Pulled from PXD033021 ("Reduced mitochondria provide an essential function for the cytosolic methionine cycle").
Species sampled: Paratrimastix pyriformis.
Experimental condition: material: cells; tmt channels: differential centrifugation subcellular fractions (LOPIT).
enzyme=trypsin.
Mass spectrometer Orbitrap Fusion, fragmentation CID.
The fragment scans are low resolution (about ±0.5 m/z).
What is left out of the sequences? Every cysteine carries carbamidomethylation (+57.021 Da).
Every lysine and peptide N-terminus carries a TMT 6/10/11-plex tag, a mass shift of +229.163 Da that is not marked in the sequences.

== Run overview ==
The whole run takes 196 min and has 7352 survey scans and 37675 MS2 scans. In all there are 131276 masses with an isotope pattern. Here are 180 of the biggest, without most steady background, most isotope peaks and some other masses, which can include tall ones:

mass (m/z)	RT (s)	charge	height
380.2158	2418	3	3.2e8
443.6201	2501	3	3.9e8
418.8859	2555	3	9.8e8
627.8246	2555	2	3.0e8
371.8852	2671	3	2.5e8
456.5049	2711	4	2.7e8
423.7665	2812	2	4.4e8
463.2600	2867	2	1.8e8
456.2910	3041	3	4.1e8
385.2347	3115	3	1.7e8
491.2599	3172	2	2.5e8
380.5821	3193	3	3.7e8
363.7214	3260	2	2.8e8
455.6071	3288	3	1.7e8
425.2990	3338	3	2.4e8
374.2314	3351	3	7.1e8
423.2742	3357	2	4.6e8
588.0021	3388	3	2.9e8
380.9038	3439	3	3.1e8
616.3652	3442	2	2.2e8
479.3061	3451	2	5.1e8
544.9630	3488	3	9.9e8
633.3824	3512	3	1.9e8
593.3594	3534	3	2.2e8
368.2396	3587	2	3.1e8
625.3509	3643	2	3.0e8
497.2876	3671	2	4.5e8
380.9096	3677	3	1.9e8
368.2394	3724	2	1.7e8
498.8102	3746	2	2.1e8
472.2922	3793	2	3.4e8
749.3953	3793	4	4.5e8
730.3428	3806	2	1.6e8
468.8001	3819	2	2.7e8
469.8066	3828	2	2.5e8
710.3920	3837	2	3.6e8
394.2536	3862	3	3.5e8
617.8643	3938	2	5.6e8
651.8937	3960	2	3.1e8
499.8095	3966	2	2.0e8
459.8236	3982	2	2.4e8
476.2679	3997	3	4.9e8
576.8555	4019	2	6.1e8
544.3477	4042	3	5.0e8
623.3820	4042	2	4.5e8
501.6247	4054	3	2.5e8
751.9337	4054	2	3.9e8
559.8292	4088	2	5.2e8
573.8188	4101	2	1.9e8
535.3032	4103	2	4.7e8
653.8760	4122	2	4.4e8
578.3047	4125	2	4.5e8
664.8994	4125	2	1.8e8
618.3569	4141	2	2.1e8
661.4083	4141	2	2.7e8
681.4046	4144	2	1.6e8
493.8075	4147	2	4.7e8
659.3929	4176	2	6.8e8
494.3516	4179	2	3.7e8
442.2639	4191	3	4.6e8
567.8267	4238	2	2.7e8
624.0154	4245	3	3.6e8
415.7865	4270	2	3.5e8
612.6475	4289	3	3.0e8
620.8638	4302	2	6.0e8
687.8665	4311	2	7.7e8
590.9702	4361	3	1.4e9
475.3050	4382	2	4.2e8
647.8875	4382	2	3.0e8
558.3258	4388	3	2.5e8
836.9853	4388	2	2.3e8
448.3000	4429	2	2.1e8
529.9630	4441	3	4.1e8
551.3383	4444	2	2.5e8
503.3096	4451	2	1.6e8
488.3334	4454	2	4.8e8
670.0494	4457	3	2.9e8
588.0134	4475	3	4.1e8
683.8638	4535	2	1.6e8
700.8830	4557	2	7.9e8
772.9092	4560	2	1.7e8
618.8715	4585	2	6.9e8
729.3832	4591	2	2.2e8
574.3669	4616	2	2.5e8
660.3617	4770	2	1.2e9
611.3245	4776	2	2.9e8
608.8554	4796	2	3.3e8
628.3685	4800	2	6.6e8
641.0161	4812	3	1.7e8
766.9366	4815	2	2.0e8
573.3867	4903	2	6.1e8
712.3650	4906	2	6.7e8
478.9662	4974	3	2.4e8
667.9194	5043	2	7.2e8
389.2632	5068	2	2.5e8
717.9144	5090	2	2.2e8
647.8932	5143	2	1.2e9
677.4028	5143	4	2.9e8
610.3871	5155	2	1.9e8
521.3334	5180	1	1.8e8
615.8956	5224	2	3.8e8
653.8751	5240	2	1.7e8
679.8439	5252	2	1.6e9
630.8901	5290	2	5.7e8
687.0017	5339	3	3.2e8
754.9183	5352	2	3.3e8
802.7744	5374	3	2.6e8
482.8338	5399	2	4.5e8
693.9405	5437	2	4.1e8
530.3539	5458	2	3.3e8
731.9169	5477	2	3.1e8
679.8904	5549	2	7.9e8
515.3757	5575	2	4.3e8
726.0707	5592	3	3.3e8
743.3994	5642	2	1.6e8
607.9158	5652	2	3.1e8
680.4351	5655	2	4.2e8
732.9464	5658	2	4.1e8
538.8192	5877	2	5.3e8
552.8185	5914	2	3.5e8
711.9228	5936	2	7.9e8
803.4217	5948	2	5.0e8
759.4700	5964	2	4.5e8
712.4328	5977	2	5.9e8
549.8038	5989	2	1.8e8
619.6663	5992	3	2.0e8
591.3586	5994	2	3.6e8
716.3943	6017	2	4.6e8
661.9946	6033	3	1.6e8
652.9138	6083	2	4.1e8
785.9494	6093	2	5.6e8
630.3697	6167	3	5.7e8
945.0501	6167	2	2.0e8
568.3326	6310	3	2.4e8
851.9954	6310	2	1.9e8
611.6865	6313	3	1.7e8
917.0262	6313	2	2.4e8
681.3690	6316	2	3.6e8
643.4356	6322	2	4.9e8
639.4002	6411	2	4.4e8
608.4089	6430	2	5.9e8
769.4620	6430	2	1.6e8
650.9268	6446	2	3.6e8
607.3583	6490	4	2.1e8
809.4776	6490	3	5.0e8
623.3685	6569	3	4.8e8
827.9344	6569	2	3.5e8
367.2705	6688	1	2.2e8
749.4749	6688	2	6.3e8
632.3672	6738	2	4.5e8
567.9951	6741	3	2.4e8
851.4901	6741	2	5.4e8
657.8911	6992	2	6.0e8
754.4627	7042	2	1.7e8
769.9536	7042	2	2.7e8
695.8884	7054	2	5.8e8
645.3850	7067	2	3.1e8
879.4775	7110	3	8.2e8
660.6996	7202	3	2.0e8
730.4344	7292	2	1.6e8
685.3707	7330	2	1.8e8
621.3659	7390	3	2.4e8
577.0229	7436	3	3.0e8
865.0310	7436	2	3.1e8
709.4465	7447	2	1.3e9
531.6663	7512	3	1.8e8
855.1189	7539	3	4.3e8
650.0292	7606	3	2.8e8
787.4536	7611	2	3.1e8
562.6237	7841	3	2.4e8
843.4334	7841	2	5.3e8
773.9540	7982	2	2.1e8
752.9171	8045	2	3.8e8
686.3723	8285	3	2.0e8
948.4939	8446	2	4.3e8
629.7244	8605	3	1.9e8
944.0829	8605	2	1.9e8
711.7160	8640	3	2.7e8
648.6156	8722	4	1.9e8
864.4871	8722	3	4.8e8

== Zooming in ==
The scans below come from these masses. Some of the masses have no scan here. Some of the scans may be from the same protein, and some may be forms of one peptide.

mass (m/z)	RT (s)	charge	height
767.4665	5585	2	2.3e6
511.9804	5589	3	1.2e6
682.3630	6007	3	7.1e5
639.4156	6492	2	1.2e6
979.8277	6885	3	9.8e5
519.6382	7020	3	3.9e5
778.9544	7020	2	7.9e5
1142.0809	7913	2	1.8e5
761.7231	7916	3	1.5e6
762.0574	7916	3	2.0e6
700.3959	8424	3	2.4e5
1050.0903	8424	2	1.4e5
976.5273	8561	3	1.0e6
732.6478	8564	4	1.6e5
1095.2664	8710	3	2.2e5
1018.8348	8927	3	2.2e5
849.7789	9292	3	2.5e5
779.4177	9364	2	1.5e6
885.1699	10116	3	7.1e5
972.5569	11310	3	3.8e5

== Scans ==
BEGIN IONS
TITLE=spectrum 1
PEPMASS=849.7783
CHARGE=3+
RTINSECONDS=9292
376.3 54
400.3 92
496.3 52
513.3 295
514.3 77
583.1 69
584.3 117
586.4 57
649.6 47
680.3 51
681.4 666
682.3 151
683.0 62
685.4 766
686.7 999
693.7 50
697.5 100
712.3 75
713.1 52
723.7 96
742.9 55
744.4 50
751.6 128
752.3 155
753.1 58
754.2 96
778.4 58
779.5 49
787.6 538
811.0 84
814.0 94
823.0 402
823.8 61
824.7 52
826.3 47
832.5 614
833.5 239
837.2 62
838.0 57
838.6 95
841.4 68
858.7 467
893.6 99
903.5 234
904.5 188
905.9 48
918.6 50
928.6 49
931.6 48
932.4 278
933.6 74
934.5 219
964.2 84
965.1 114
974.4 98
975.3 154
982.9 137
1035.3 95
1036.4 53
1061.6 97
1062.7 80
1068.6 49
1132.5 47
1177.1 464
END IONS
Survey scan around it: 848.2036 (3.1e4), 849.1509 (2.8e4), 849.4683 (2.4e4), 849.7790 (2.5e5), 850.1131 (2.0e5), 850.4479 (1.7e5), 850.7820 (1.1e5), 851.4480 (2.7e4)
Peak labels:
y5 685.4
y6 832.5
y7 903.5
y8 974.4
y13 2+ 686.7
b2 400.3
b3 513.3
b5 681.4
b9 1061.6
b13 2+ 723.7
b14 2+ 752.3
b15 2+ 787.6
b16 2+ 823.0
b17 2+ 858.7
b18 2+ 932.4
b14-H2O 2+ 742.9
b16-H2O 2+ 814.0
b3 isotope 514.3
b5 isotope 682.3
y6 isotope 833.5
b9 isotope 1062.7
First choice: GLLPAPPDADPDGGAAAFPWNLR
Chance of being right: 0.99
Next best: n/a

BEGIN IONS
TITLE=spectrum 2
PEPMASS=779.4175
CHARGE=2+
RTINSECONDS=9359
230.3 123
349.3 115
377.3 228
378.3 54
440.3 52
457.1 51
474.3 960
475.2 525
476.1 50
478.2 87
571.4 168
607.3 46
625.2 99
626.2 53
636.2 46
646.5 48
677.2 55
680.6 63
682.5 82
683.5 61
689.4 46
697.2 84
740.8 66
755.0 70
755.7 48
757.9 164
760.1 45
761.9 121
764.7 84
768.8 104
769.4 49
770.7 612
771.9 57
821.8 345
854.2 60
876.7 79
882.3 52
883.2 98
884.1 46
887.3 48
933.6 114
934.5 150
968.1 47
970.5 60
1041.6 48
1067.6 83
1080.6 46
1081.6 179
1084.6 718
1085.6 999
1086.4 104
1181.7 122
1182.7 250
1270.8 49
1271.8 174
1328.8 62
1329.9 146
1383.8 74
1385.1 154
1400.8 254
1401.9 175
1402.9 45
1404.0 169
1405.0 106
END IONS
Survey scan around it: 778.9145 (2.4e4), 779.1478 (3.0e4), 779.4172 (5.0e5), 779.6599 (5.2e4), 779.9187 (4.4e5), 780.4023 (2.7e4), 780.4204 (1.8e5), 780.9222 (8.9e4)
Peak labels:
y3 474.3
y8 933.6
y9 1080.6
y10 1181.7
b1 377.3
b2 478.2
b4 682.5
b5 769.4
b8 1084.6
b9 1270.8
b10 1383.8
y4-H2O 571.4
b3-H2O 607.3
a1 349.3
precursor-H2O 2+ 770.7
b1 isotope 378.3
First choice: FTFGSLSDWLR
Chance of being right: 0.99
Next best: n/a

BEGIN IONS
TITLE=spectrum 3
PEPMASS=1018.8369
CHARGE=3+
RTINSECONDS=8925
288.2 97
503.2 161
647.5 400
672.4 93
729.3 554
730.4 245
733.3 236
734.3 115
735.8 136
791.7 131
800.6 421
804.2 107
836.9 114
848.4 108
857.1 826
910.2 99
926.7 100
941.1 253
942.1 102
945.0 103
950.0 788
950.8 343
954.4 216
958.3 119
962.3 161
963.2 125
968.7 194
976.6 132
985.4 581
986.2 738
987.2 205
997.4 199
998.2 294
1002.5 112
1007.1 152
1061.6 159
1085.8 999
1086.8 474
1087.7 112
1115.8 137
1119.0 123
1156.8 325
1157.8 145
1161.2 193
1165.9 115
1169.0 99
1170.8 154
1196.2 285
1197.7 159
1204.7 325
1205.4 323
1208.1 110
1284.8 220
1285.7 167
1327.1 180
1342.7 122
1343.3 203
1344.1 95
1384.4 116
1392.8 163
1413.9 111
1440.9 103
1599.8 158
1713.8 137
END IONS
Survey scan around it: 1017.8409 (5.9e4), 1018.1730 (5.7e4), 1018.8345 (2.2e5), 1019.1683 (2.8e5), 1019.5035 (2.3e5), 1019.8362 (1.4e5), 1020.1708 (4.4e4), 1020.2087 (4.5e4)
Peak labels:
y2 288.2
y6 733.3
y7 804.2
y10 1085.8
y11 1156.8
y12 1342.7
b3 503.2
b5 729.3
b7 954.4
b10 1284.8
b11 1413.9
b13 1599.8
b13 2+ 800.6
b14 2+ 857.1
b15 2+ 950.0
b16 2+ 985.4
b23 2+ 1327.1
b24 2+ 1384.4
b25 2+ 1440.9
b15-H2O 2+ 941.1
b16-H2O 2+ 976.6
b5 isotope 730.4
y6 isotope 734.3
y10 isotope 1086.8
y11 isotope 1157.8
b10 isotope 1285.7
First choice: EGSPEPQCGIEGEIWAAPLAAQMDLR
Chance of being right: 0.99
Next best: n/a

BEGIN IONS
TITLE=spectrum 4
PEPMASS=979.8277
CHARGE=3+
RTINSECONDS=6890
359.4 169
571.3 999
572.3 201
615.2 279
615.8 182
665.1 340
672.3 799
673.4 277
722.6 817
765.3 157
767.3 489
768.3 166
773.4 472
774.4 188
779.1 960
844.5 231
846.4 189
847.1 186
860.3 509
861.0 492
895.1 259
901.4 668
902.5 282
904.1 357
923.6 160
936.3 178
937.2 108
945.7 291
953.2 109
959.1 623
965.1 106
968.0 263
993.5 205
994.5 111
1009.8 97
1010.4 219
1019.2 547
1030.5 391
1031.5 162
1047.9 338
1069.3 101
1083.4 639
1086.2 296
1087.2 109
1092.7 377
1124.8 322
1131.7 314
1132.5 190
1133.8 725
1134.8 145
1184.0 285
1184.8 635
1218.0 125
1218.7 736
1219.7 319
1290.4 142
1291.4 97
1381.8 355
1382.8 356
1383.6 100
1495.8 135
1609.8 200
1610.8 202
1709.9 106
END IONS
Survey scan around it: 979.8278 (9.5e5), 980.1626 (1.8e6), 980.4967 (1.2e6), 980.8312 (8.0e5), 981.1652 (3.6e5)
Peak labels:
y6 672.3
y7 773.4
y8 844.5
y9 901.4
y10 1030.5
y11 1131.7
y12 1218.7
y13 1381.8
y15 1609.8
y17 2+ 923.6
y20 2+ 1086.2
y22 2+ 1184.0
y24 2+ 1290.4
b1 359.4
b3 571.3
b5 767.3
b7 993.5
b8 1092.7
b9 2+ 615.2
b10 2+ 665.1
b11 2+ 722.6
b12 2+ 779.1
b13 2+ 860.3
b14 2+ 904.1
b16 2+ 1019.2
b17 2+ 1047.9
b18 2+ 1083.4
b19 2+ 1133.8
b21 2+ 1218.0
b14-H2O 2+ 895.1
b15-H2O 2+ 945.7
b19-H2O 2+ 1124.8
b3 isotope 572.3
y6 isotope 673.4
b5 isotope 768.3
y7 isotope 774.4
y9 isotope 902.5
b7 isotope 994.5
y10 isotope 1031.5
y11 isotope 1132.5
y12 isotope 1219.7
y15 isotope 1610.8
First choice: EPDPVPEVHVDLYSTEGATPATLDR
Chance of being right: 0.99
Next best: n/a

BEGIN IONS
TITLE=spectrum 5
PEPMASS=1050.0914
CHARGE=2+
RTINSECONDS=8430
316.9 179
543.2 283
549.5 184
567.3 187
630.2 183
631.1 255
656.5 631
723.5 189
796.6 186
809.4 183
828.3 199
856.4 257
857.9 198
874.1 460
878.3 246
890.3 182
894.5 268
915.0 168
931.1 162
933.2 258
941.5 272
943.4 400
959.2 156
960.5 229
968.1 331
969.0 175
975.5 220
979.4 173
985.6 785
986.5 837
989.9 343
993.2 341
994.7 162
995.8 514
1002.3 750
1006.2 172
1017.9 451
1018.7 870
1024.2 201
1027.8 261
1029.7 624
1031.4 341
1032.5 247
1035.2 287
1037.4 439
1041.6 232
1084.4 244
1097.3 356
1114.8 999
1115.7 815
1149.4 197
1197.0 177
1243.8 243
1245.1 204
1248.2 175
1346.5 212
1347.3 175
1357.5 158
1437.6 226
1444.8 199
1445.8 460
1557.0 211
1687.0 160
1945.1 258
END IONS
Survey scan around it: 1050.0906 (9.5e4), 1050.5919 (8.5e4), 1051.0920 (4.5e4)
Peak labels:
y6 630.2
y9 960.5
y10 1017.9
y11 1114.8
y12 1243.8
y15 1557.0
b3 543.2
b4 656.5
b6 856.4
b7 985.6
b10 1197.0
y11 isotope 1115.7
First choice: LAELTVEPGGCLGALTLR
Chance of being right: 0.90
Next best: n/a

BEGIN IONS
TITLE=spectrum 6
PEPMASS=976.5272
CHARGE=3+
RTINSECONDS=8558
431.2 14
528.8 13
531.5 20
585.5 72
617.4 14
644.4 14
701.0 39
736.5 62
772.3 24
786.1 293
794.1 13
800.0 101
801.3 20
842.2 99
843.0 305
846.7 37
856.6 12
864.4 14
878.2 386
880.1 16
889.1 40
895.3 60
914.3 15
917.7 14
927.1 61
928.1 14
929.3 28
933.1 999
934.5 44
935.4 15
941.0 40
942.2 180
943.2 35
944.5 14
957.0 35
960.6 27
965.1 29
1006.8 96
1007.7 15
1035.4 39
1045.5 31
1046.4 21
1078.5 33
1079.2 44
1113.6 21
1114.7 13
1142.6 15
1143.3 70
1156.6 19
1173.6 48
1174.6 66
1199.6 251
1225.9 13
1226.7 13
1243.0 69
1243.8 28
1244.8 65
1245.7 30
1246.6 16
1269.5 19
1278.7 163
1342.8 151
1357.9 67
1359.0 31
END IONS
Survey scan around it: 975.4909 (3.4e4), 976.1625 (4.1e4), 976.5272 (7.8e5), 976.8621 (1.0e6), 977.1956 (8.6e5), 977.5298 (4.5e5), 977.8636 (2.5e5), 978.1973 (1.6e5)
Peak labels:
y10 1045.5
y11 1173.6
y12 1244.8
y13 1357.9
b9 2+ 585.5
b11 2+ 701.0
b12 2+ 736.5
b13 2+ 786.1
b14 2+ 843.0
b15 2+ 878.2
b16 2+ 942.2
b17 2+ 1006.8
b18 2+ 1035.4
b22 2+ 1243.0
b16-H2O 2+ 933.1
y10 isotope 1046.4
y12 isotope 1245.7
y13 isotope 1359.0
First choice: ACGVSRPVIACAVLAQEGSQLSAQIL
Chance of being right: 0.99
Next best: n/a

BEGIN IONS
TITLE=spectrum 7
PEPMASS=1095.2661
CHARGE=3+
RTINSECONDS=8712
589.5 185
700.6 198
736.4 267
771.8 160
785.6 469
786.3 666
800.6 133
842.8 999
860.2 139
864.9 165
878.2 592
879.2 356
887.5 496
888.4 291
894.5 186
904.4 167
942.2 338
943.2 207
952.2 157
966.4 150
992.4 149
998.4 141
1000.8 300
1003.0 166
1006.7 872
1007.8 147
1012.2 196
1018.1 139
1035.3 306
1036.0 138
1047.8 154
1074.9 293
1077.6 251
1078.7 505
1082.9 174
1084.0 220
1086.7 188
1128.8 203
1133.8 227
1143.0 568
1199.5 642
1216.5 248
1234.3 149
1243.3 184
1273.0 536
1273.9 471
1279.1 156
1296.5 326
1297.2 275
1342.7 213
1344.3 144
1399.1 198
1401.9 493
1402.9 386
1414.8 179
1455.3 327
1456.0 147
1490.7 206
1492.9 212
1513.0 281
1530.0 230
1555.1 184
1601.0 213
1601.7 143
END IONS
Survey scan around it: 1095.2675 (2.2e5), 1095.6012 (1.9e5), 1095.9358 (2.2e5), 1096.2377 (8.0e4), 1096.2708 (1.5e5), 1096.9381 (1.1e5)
Relative to scan 6, the neutral mass is about 356.22 Da heavier. Shared peaks include that scan's b13 2+, b14 2+, b15 2+, b17 2+ and b18 2+. Moved by the same mass: scan 6's y10 to 1401.9 (y13 here), y11 to 1530.0 (y14 here), y12 to 1601.0 (y15 here).
Peak labels:
y7 800.6
y8 887.5
y9 1000.8
y10 1128.8
y12 1273.0
y13 1401.9
y14 1530.0
y15 1601.0
b13 2+ 786.3
b14 2+ 842.8
b15 2+ 878.2
b17 2+ 1006.7
b18 2+ 1035.3
b19 2+ 1078.7
b20 2+ 1143.0
b21 2+ 1199.5
b24 2+ 1342.7
b25 2+ 1399.1
b26 2+ 1455.3
b20-H2O 2+ 1133.8
a4 589.5
b16 2+ or y27 3+ 942.2
y8 isotope 888.4
y12 isotope 1273.9
y13 isotope 1402.9
First choice: ACGVSRPVIACAVLAQEGSQLSAQILSLR
Chance of being right: 0.99
Next best: n/a

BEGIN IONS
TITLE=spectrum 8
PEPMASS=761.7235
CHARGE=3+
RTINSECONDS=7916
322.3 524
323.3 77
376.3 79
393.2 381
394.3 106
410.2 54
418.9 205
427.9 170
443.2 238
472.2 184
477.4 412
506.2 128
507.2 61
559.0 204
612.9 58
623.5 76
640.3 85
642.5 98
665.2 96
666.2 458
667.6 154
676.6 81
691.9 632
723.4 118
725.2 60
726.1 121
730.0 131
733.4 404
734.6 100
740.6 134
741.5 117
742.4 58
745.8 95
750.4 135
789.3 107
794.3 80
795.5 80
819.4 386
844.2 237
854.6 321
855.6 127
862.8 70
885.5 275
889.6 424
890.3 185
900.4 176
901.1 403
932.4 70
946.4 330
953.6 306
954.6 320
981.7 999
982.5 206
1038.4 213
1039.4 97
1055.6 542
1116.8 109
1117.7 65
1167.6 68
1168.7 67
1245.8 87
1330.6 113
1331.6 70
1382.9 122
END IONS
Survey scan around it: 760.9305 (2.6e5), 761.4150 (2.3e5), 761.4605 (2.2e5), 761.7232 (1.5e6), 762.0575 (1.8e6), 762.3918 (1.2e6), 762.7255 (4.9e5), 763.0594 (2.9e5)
Peak labels:
y2 322.3
y3 393.2
y4 506.2
y5 666.2
y6 794.3
y8 1038.4
y9 1167.6
y10 1330.6
b2 472.2
b4 640.3
b6 854.6
b6 2+ 427.9
b7 953.6
b7 2+ 477.4
b8 1116.8
b8 2+ 559.0
b9 1245.8
b9 2+ 623.5
b11 2+ 745.8
b13 2+ 889.6
b14 2+ 946.4
b15 2+ 981.7
y3-NH3 376.3
b5-H2O 723.4
y3 isotope 394.3
b6 isotope 855.6
y8 isotope 1039.4
b8 isotope 1117.7
y10 isotope 1331.6
First choice: EIPATIVYEDEQCLAFR
Chance of being right: 0.99
Next best: n/a

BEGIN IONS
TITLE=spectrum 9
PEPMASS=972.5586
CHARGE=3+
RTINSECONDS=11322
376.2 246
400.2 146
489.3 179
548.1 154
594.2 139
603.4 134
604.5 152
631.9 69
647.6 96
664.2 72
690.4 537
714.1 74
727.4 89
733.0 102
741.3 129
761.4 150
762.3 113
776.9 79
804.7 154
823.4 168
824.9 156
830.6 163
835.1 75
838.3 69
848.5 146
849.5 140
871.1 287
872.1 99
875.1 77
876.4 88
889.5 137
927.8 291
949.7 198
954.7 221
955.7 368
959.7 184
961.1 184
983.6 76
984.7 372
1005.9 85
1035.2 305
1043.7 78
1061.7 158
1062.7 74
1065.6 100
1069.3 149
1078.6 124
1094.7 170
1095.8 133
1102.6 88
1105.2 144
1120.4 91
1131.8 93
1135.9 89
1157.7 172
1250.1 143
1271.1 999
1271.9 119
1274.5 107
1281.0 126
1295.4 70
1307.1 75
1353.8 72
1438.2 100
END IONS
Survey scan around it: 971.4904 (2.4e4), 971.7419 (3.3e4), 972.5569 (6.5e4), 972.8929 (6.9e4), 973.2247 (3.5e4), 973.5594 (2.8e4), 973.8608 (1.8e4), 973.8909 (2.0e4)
Peak labels:
y1 376.2
y2 489.3
y3 603.4
y4 690.4
y5 761.4
y6 848.5
b2 400.2
b13 2+ 733.0
b15 2+ 871.1
b23 2+ 1271.1
First choice: AVPLADANLSVALM[+15.9949]ELITSASNLK
Chance of being right: 0.90
Next best: n/a

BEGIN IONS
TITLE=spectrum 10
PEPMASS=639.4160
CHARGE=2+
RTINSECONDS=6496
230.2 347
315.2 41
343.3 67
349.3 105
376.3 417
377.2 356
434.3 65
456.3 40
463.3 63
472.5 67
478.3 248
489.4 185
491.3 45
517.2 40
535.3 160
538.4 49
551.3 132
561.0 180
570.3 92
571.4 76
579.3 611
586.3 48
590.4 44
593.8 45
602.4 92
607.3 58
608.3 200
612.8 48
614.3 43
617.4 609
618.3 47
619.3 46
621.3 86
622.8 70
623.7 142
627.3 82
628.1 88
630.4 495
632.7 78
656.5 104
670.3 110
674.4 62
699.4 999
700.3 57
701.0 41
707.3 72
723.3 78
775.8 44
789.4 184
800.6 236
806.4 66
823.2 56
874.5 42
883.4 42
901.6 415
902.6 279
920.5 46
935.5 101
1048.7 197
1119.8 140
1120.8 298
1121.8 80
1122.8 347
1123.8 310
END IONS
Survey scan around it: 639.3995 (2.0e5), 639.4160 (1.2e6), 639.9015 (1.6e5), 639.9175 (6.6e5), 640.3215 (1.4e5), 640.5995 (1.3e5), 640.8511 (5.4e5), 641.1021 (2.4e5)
Peak labels:
y1 376.3
y2 489.4
y3 602.4
y4 699.4
y5 800.6
y6 901.6
b2 478.3
b3 579.3
b5 789.4
a1 349.3
a3 551.3
a6 874.5
precursor-H2O 2+ 630.4
y4 isotope 700.3
First choice: FTTPLLK
Chance of being right: 0.95
Next best: n/a

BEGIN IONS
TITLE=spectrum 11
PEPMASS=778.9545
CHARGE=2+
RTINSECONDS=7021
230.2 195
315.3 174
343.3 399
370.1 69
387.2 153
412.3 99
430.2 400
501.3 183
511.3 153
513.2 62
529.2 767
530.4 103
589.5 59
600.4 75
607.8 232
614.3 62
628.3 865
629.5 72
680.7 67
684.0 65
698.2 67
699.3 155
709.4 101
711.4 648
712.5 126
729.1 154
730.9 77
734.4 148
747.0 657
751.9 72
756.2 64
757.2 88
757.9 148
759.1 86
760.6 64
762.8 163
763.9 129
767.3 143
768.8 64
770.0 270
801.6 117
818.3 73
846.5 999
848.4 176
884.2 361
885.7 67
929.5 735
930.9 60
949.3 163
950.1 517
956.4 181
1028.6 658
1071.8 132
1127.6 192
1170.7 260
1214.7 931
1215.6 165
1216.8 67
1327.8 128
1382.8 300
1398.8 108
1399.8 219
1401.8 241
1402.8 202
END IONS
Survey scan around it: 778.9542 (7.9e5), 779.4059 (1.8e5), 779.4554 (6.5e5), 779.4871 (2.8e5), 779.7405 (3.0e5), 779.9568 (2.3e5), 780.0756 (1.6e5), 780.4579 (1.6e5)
Peak labels:
y3 387.2
y5 614.3
y6 711.4
y8 929.5
y9 1028.6
y10 1127.6
y11 1214.7
y11 2+ 607.8
b1 343.3
b2 430.2
b3 529.2
b4 628.3
b6 846.5
b8 1071.8
b9 1170.7
b11 1382.8
y3-NH3 370.1
b2-H2O 412.3
b3-H2O 511.3
a1 315.3
a3 501.3
a4 600.4
precursor-H2O 2+ 770.0
b3 isotope 530.4
b4 isotope 629.5
y6 isotope 712.5
y11 isotope 1215.6
First choice: ISVVFAPQVPDR
Chance of being right: 0.99
Next best: n/a

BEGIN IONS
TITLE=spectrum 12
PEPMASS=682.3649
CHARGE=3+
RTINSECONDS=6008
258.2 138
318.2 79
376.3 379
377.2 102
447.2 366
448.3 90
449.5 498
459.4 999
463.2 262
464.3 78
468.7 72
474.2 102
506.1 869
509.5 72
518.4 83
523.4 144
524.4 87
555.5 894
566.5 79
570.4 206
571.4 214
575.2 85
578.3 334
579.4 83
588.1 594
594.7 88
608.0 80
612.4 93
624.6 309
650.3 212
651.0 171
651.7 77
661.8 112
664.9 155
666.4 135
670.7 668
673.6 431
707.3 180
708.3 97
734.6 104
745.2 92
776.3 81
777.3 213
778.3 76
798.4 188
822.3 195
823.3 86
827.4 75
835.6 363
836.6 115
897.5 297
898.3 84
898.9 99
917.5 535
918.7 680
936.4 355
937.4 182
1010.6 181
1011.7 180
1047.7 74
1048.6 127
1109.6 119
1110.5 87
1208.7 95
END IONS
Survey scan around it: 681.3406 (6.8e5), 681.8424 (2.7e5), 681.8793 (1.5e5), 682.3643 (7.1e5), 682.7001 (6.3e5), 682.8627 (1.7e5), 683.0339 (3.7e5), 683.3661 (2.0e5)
Peak labels:
y1 376.3
y2 463.2
y3 578.3
y4 707.3
y5 822.3
y6 936.4
y6 2+ 468.7
y7 2+ 518.4
y8 2+ 575.2
y9 2+ 624.6
b4 588.1
b6 798.4
b7 897.5
b7 2+ 449.5
b8 1010.6
b8 2+ 506.1
b9 1109.6
b9 2+ 555.5
b10 2+ 612.4
b12 2+ 734.6
b14 2+ 835.6
y7-H2O 2+ 509.5
y1 isotope 377.2
y2 isotope 464.3
y3 isotope 579.4
y4 isotope 708.3
y5 isotope 823.3
b7 isotope 898.3
y6 isotope 937.4
b9 isotope 1110.5
First choice: GDGEPIVLVNDEDSK
Chance of being right: 0.99
Next best: n/a

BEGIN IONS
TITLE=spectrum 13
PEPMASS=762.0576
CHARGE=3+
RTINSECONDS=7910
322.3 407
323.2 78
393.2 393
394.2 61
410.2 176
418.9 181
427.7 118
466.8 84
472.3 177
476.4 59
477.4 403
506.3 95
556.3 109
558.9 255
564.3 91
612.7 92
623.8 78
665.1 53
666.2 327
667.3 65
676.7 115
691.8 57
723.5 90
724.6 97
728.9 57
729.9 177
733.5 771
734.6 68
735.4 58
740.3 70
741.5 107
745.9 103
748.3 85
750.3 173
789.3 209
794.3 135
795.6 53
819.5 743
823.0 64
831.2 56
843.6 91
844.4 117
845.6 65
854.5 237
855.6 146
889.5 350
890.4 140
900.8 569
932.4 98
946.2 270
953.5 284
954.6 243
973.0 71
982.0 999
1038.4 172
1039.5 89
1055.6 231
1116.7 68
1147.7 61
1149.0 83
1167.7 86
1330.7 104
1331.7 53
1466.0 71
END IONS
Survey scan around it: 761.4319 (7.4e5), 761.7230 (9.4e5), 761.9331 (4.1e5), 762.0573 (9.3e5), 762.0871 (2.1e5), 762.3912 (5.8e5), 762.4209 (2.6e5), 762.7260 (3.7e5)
Peak labels:
y2 322.3
y3 393.2
y4 506.3
y6 794.3
y8 1038.4
b2 472.3
b5 741.5
b6 854.5
b6 2+ 427.7
b7 953.5
b7 2+ 477.4
b8 1116.7
b8 2+ 558.9
b9 2+ 623.8
b11 2+ 745.9
b13 2+ 889.5
b14 2+ 946.2
b15 2+ 982.0
b5-H2O 723.5
y5 or y10 2+ 666.2
y3 isotope 394.2
b6 isotope 855.6
y8 isotope 1039.5
First choice: EIPATIVYEDEQCLAFR via the M+1 peak
Chance of being right: 0.99
Next best: n/a

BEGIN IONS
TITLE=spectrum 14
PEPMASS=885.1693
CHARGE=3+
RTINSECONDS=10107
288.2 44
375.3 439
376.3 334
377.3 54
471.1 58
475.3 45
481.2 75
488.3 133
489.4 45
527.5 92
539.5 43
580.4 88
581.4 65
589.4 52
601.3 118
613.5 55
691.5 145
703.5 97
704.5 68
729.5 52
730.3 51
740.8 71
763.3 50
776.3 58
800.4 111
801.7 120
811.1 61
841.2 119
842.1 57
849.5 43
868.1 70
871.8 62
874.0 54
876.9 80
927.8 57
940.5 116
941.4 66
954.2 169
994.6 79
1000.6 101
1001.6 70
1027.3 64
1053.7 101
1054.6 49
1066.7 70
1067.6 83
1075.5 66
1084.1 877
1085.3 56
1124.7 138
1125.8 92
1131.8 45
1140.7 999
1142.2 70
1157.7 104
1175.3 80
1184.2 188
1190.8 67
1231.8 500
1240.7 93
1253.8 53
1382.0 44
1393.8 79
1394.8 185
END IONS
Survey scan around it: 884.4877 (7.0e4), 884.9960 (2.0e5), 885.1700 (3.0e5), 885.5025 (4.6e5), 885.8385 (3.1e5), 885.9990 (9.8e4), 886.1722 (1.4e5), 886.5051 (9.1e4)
Against scan 7, this peptide measures about 630.29 Da lighter. Recurring here: that scan's y7 and y9. Moved by the same mass, divided by the ion's charge: that scan's b14 2+ to 527.5 (b8 2+ here), b17 2+ to 691.5 (b11 2+ here), b24 2+ to 1027.3 (b18 2+ here).
Peak labels:
y2 288.2
y3 375.3
y4 488.3
y5 601.3
y6 729.5
y7 800.4
y9 1000.6
b3 539.5
b7 940.5
b8 1053.7
b8 2+ 527.5
b9 1124.7
b11 1382.0
b11 2+ 691.5
b16 2+ 927.8
b18 2+ 1027.3
b22 2+ 1240.7
b17-H2O 2+ 954.2
y4 isotope 489.4
b7 isotope 941.4
y9 isotope 1001.6
b8 isotope 1054.6
b9 isotope 1125.8
First choice: PVIACAVLAQEGSQLSAQILSLR
Chance of being right: 0.99
Next best: n/a

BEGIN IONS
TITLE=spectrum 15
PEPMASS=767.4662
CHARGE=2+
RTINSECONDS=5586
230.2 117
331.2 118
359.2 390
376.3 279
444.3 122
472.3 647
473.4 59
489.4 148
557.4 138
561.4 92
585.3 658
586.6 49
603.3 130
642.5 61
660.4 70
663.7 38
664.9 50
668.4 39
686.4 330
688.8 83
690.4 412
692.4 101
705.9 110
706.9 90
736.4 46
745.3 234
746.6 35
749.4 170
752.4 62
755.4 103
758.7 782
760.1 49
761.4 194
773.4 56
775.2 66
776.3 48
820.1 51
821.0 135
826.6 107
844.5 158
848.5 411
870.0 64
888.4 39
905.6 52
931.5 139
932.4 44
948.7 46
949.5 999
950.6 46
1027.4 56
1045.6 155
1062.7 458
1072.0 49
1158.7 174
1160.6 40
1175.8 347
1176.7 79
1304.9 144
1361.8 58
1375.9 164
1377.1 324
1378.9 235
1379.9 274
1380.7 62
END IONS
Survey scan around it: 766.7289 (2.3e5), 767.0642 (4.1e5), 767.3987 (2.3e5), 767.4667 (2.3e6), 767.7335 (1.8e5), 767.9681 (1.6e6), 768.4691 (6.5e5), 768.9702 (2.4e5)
Relative to scan 9, this peptide measures about 1381.74 Da lighter. Shared peaks include scan 9's y1, y2, y3, y4, y5 and y6.
Peak labels:
y1 376.3
y2 489.4
y3 603.3
y4 690.4
y5 761.4
y6 848.5
y7 949.5
y8 1062.7
y9 1175.8
b1 359.2
b2 472.3
b3 585.3
b4 686.4
b5 773.4
b6 844.5
b7 931.5
b8 1045.6
b4-H2O 668.4
b5-H2O 755.4
b6-H2O 826.6
a1 331.2
a2 444.3
a3 557.4
b9 or y9-NH3 1158.7
precursor-H2O 2+ 758.7
b2 isotope 473.4
y7 isotope 950.6
y9 isotope 1176.7
First choice: ELITSASNLK
Chance of being right: 0.99
Next best: n/a

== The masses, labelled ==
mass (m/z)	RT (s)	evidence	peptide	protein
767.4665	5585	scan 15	ELITSASNLK	13 kDa ribonucleoprotein-associated protein (A0ABQ8USA7)
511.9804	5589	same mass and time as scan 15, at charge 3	ELITSASNLK	13 kDa ribonucleoprotein-associated protein (A0ABQ8USA7)
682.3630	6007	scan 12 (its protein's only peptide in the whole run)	GDGEPIVLVNDEDSK	Transcription factor CBF/NF-Y/archaeal histone domain-containing protein (A0ABQ8UPN5) (rests on one peptide)
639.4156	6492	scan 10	FTTPLLK	Hydrocephalus-inducing protein (A0ABQ8UWF2)
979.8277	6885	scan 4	EPDPVPEVHVDLYSTEGATPATLDR	Transporter (A0ABQ8U837)
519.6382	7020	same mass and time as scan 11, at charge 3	ISVVFAPQVPDR	Hydrocephalus-inducing protein (A0ABQ8UWF2)
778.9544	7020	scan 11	ISVVFAPQVPDR	Hydrocephalus-inducing protein (A0ABQ8UWF2)
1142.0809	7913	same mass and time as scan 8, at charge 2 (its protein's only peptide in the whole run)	EIPATIVYEDEQCLAFR	Glycerate kinase (A0ABQ8UHR5) (rests on one peptide)
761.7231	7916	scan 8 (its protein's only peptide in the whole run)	EIPATIVYEDEQCLAFR	Glycerate kinase (A0ABQ8UHR5) (rests on one peptide)
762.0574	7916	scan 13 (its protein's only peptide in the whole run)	EIPATIVYEDEQCLAFR via the M+1 peak	Glycerate kinase (A0ABQ8UHR5) (rests on one peptide)
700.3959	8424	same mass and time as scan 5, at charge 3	LAELTVEPGGCLGALTLR	F-box domain-containing protein (A0ABQ8UUI8)
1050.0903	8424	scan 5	LAELTVEPGGCLGALTLR	F-box domain-containing protein (A0ABQ8UUI8)
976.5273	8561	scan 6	ACGVSRPVIACAVLAQEGSQLSAQIL	13 kDa ribonucleoprotein-associated protein (A0ABQ8USA7)
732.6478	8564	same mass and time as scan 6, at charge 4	ACGVSRPVIACAVLAQEGSQLSAQIL	13 kDa ribonucleoprotein-associated protein (A0ABQ8USA7)
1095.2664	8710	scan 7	ACGVSRPVIACAVLAQEGSQLSAQILSLR	13 kDa ribonucleoprotein-associated protein (A0ABQ8USA7)
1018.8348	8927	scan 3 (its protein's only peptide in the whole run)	EGSPEPQCGIEGEIWAAPLAAQMDLR	Uncharacterized protein (A0ABQ8US92) (rests on one peptide)
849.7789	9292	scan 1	GLLPAPPDADPDGGAAAFPWNLR	F-box domain-containing protein (A0ABQ8UUI8)
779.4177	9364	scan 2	FTFGSLSDWLR	Transporter (A0ABQ8U837)
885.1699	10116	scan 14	PVIACAVLAQEGSQLSAQILSLR	13 kDa ribonucleoprotein-associated protein (A0ABQ8USA7)
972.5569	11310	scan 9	AVPLADANLSVALM[+15.9949]ELITSASNLK	13 kDa ribonucleoprotein-associated protein (A0ABQ8USA7)

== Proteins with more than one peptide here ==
- Scans 1 and 5: 2 peptides of F-box domain-containing protein (PAPYR_1864, A0ABQ8UUI8). These scans cover residues 551-568 and 719-741 of its 766 residues.
- Scans 2 and 4: 2 peptides of Transporter (PAPYR_9565, A0ABQ8U837). These scans cover residues 349-359 and 491-515 of its 1211 residues.
- Scans 6, 7, 9, 14 and 15: 5 peptides of 13 kDa ribonucleoprotein-associated protein (PAPYR_1840, A0ABQ8USA7). These scans cover residues 8-31 and 90-118 of its 126 residues.
- Scans 10 and 11: 2 peptides of Hydrocephalus-inducing protein (PAPYR_1598, A0ABQ8UWF2). These scans cover residues 576-582 and 885-896 of its 1031 residues.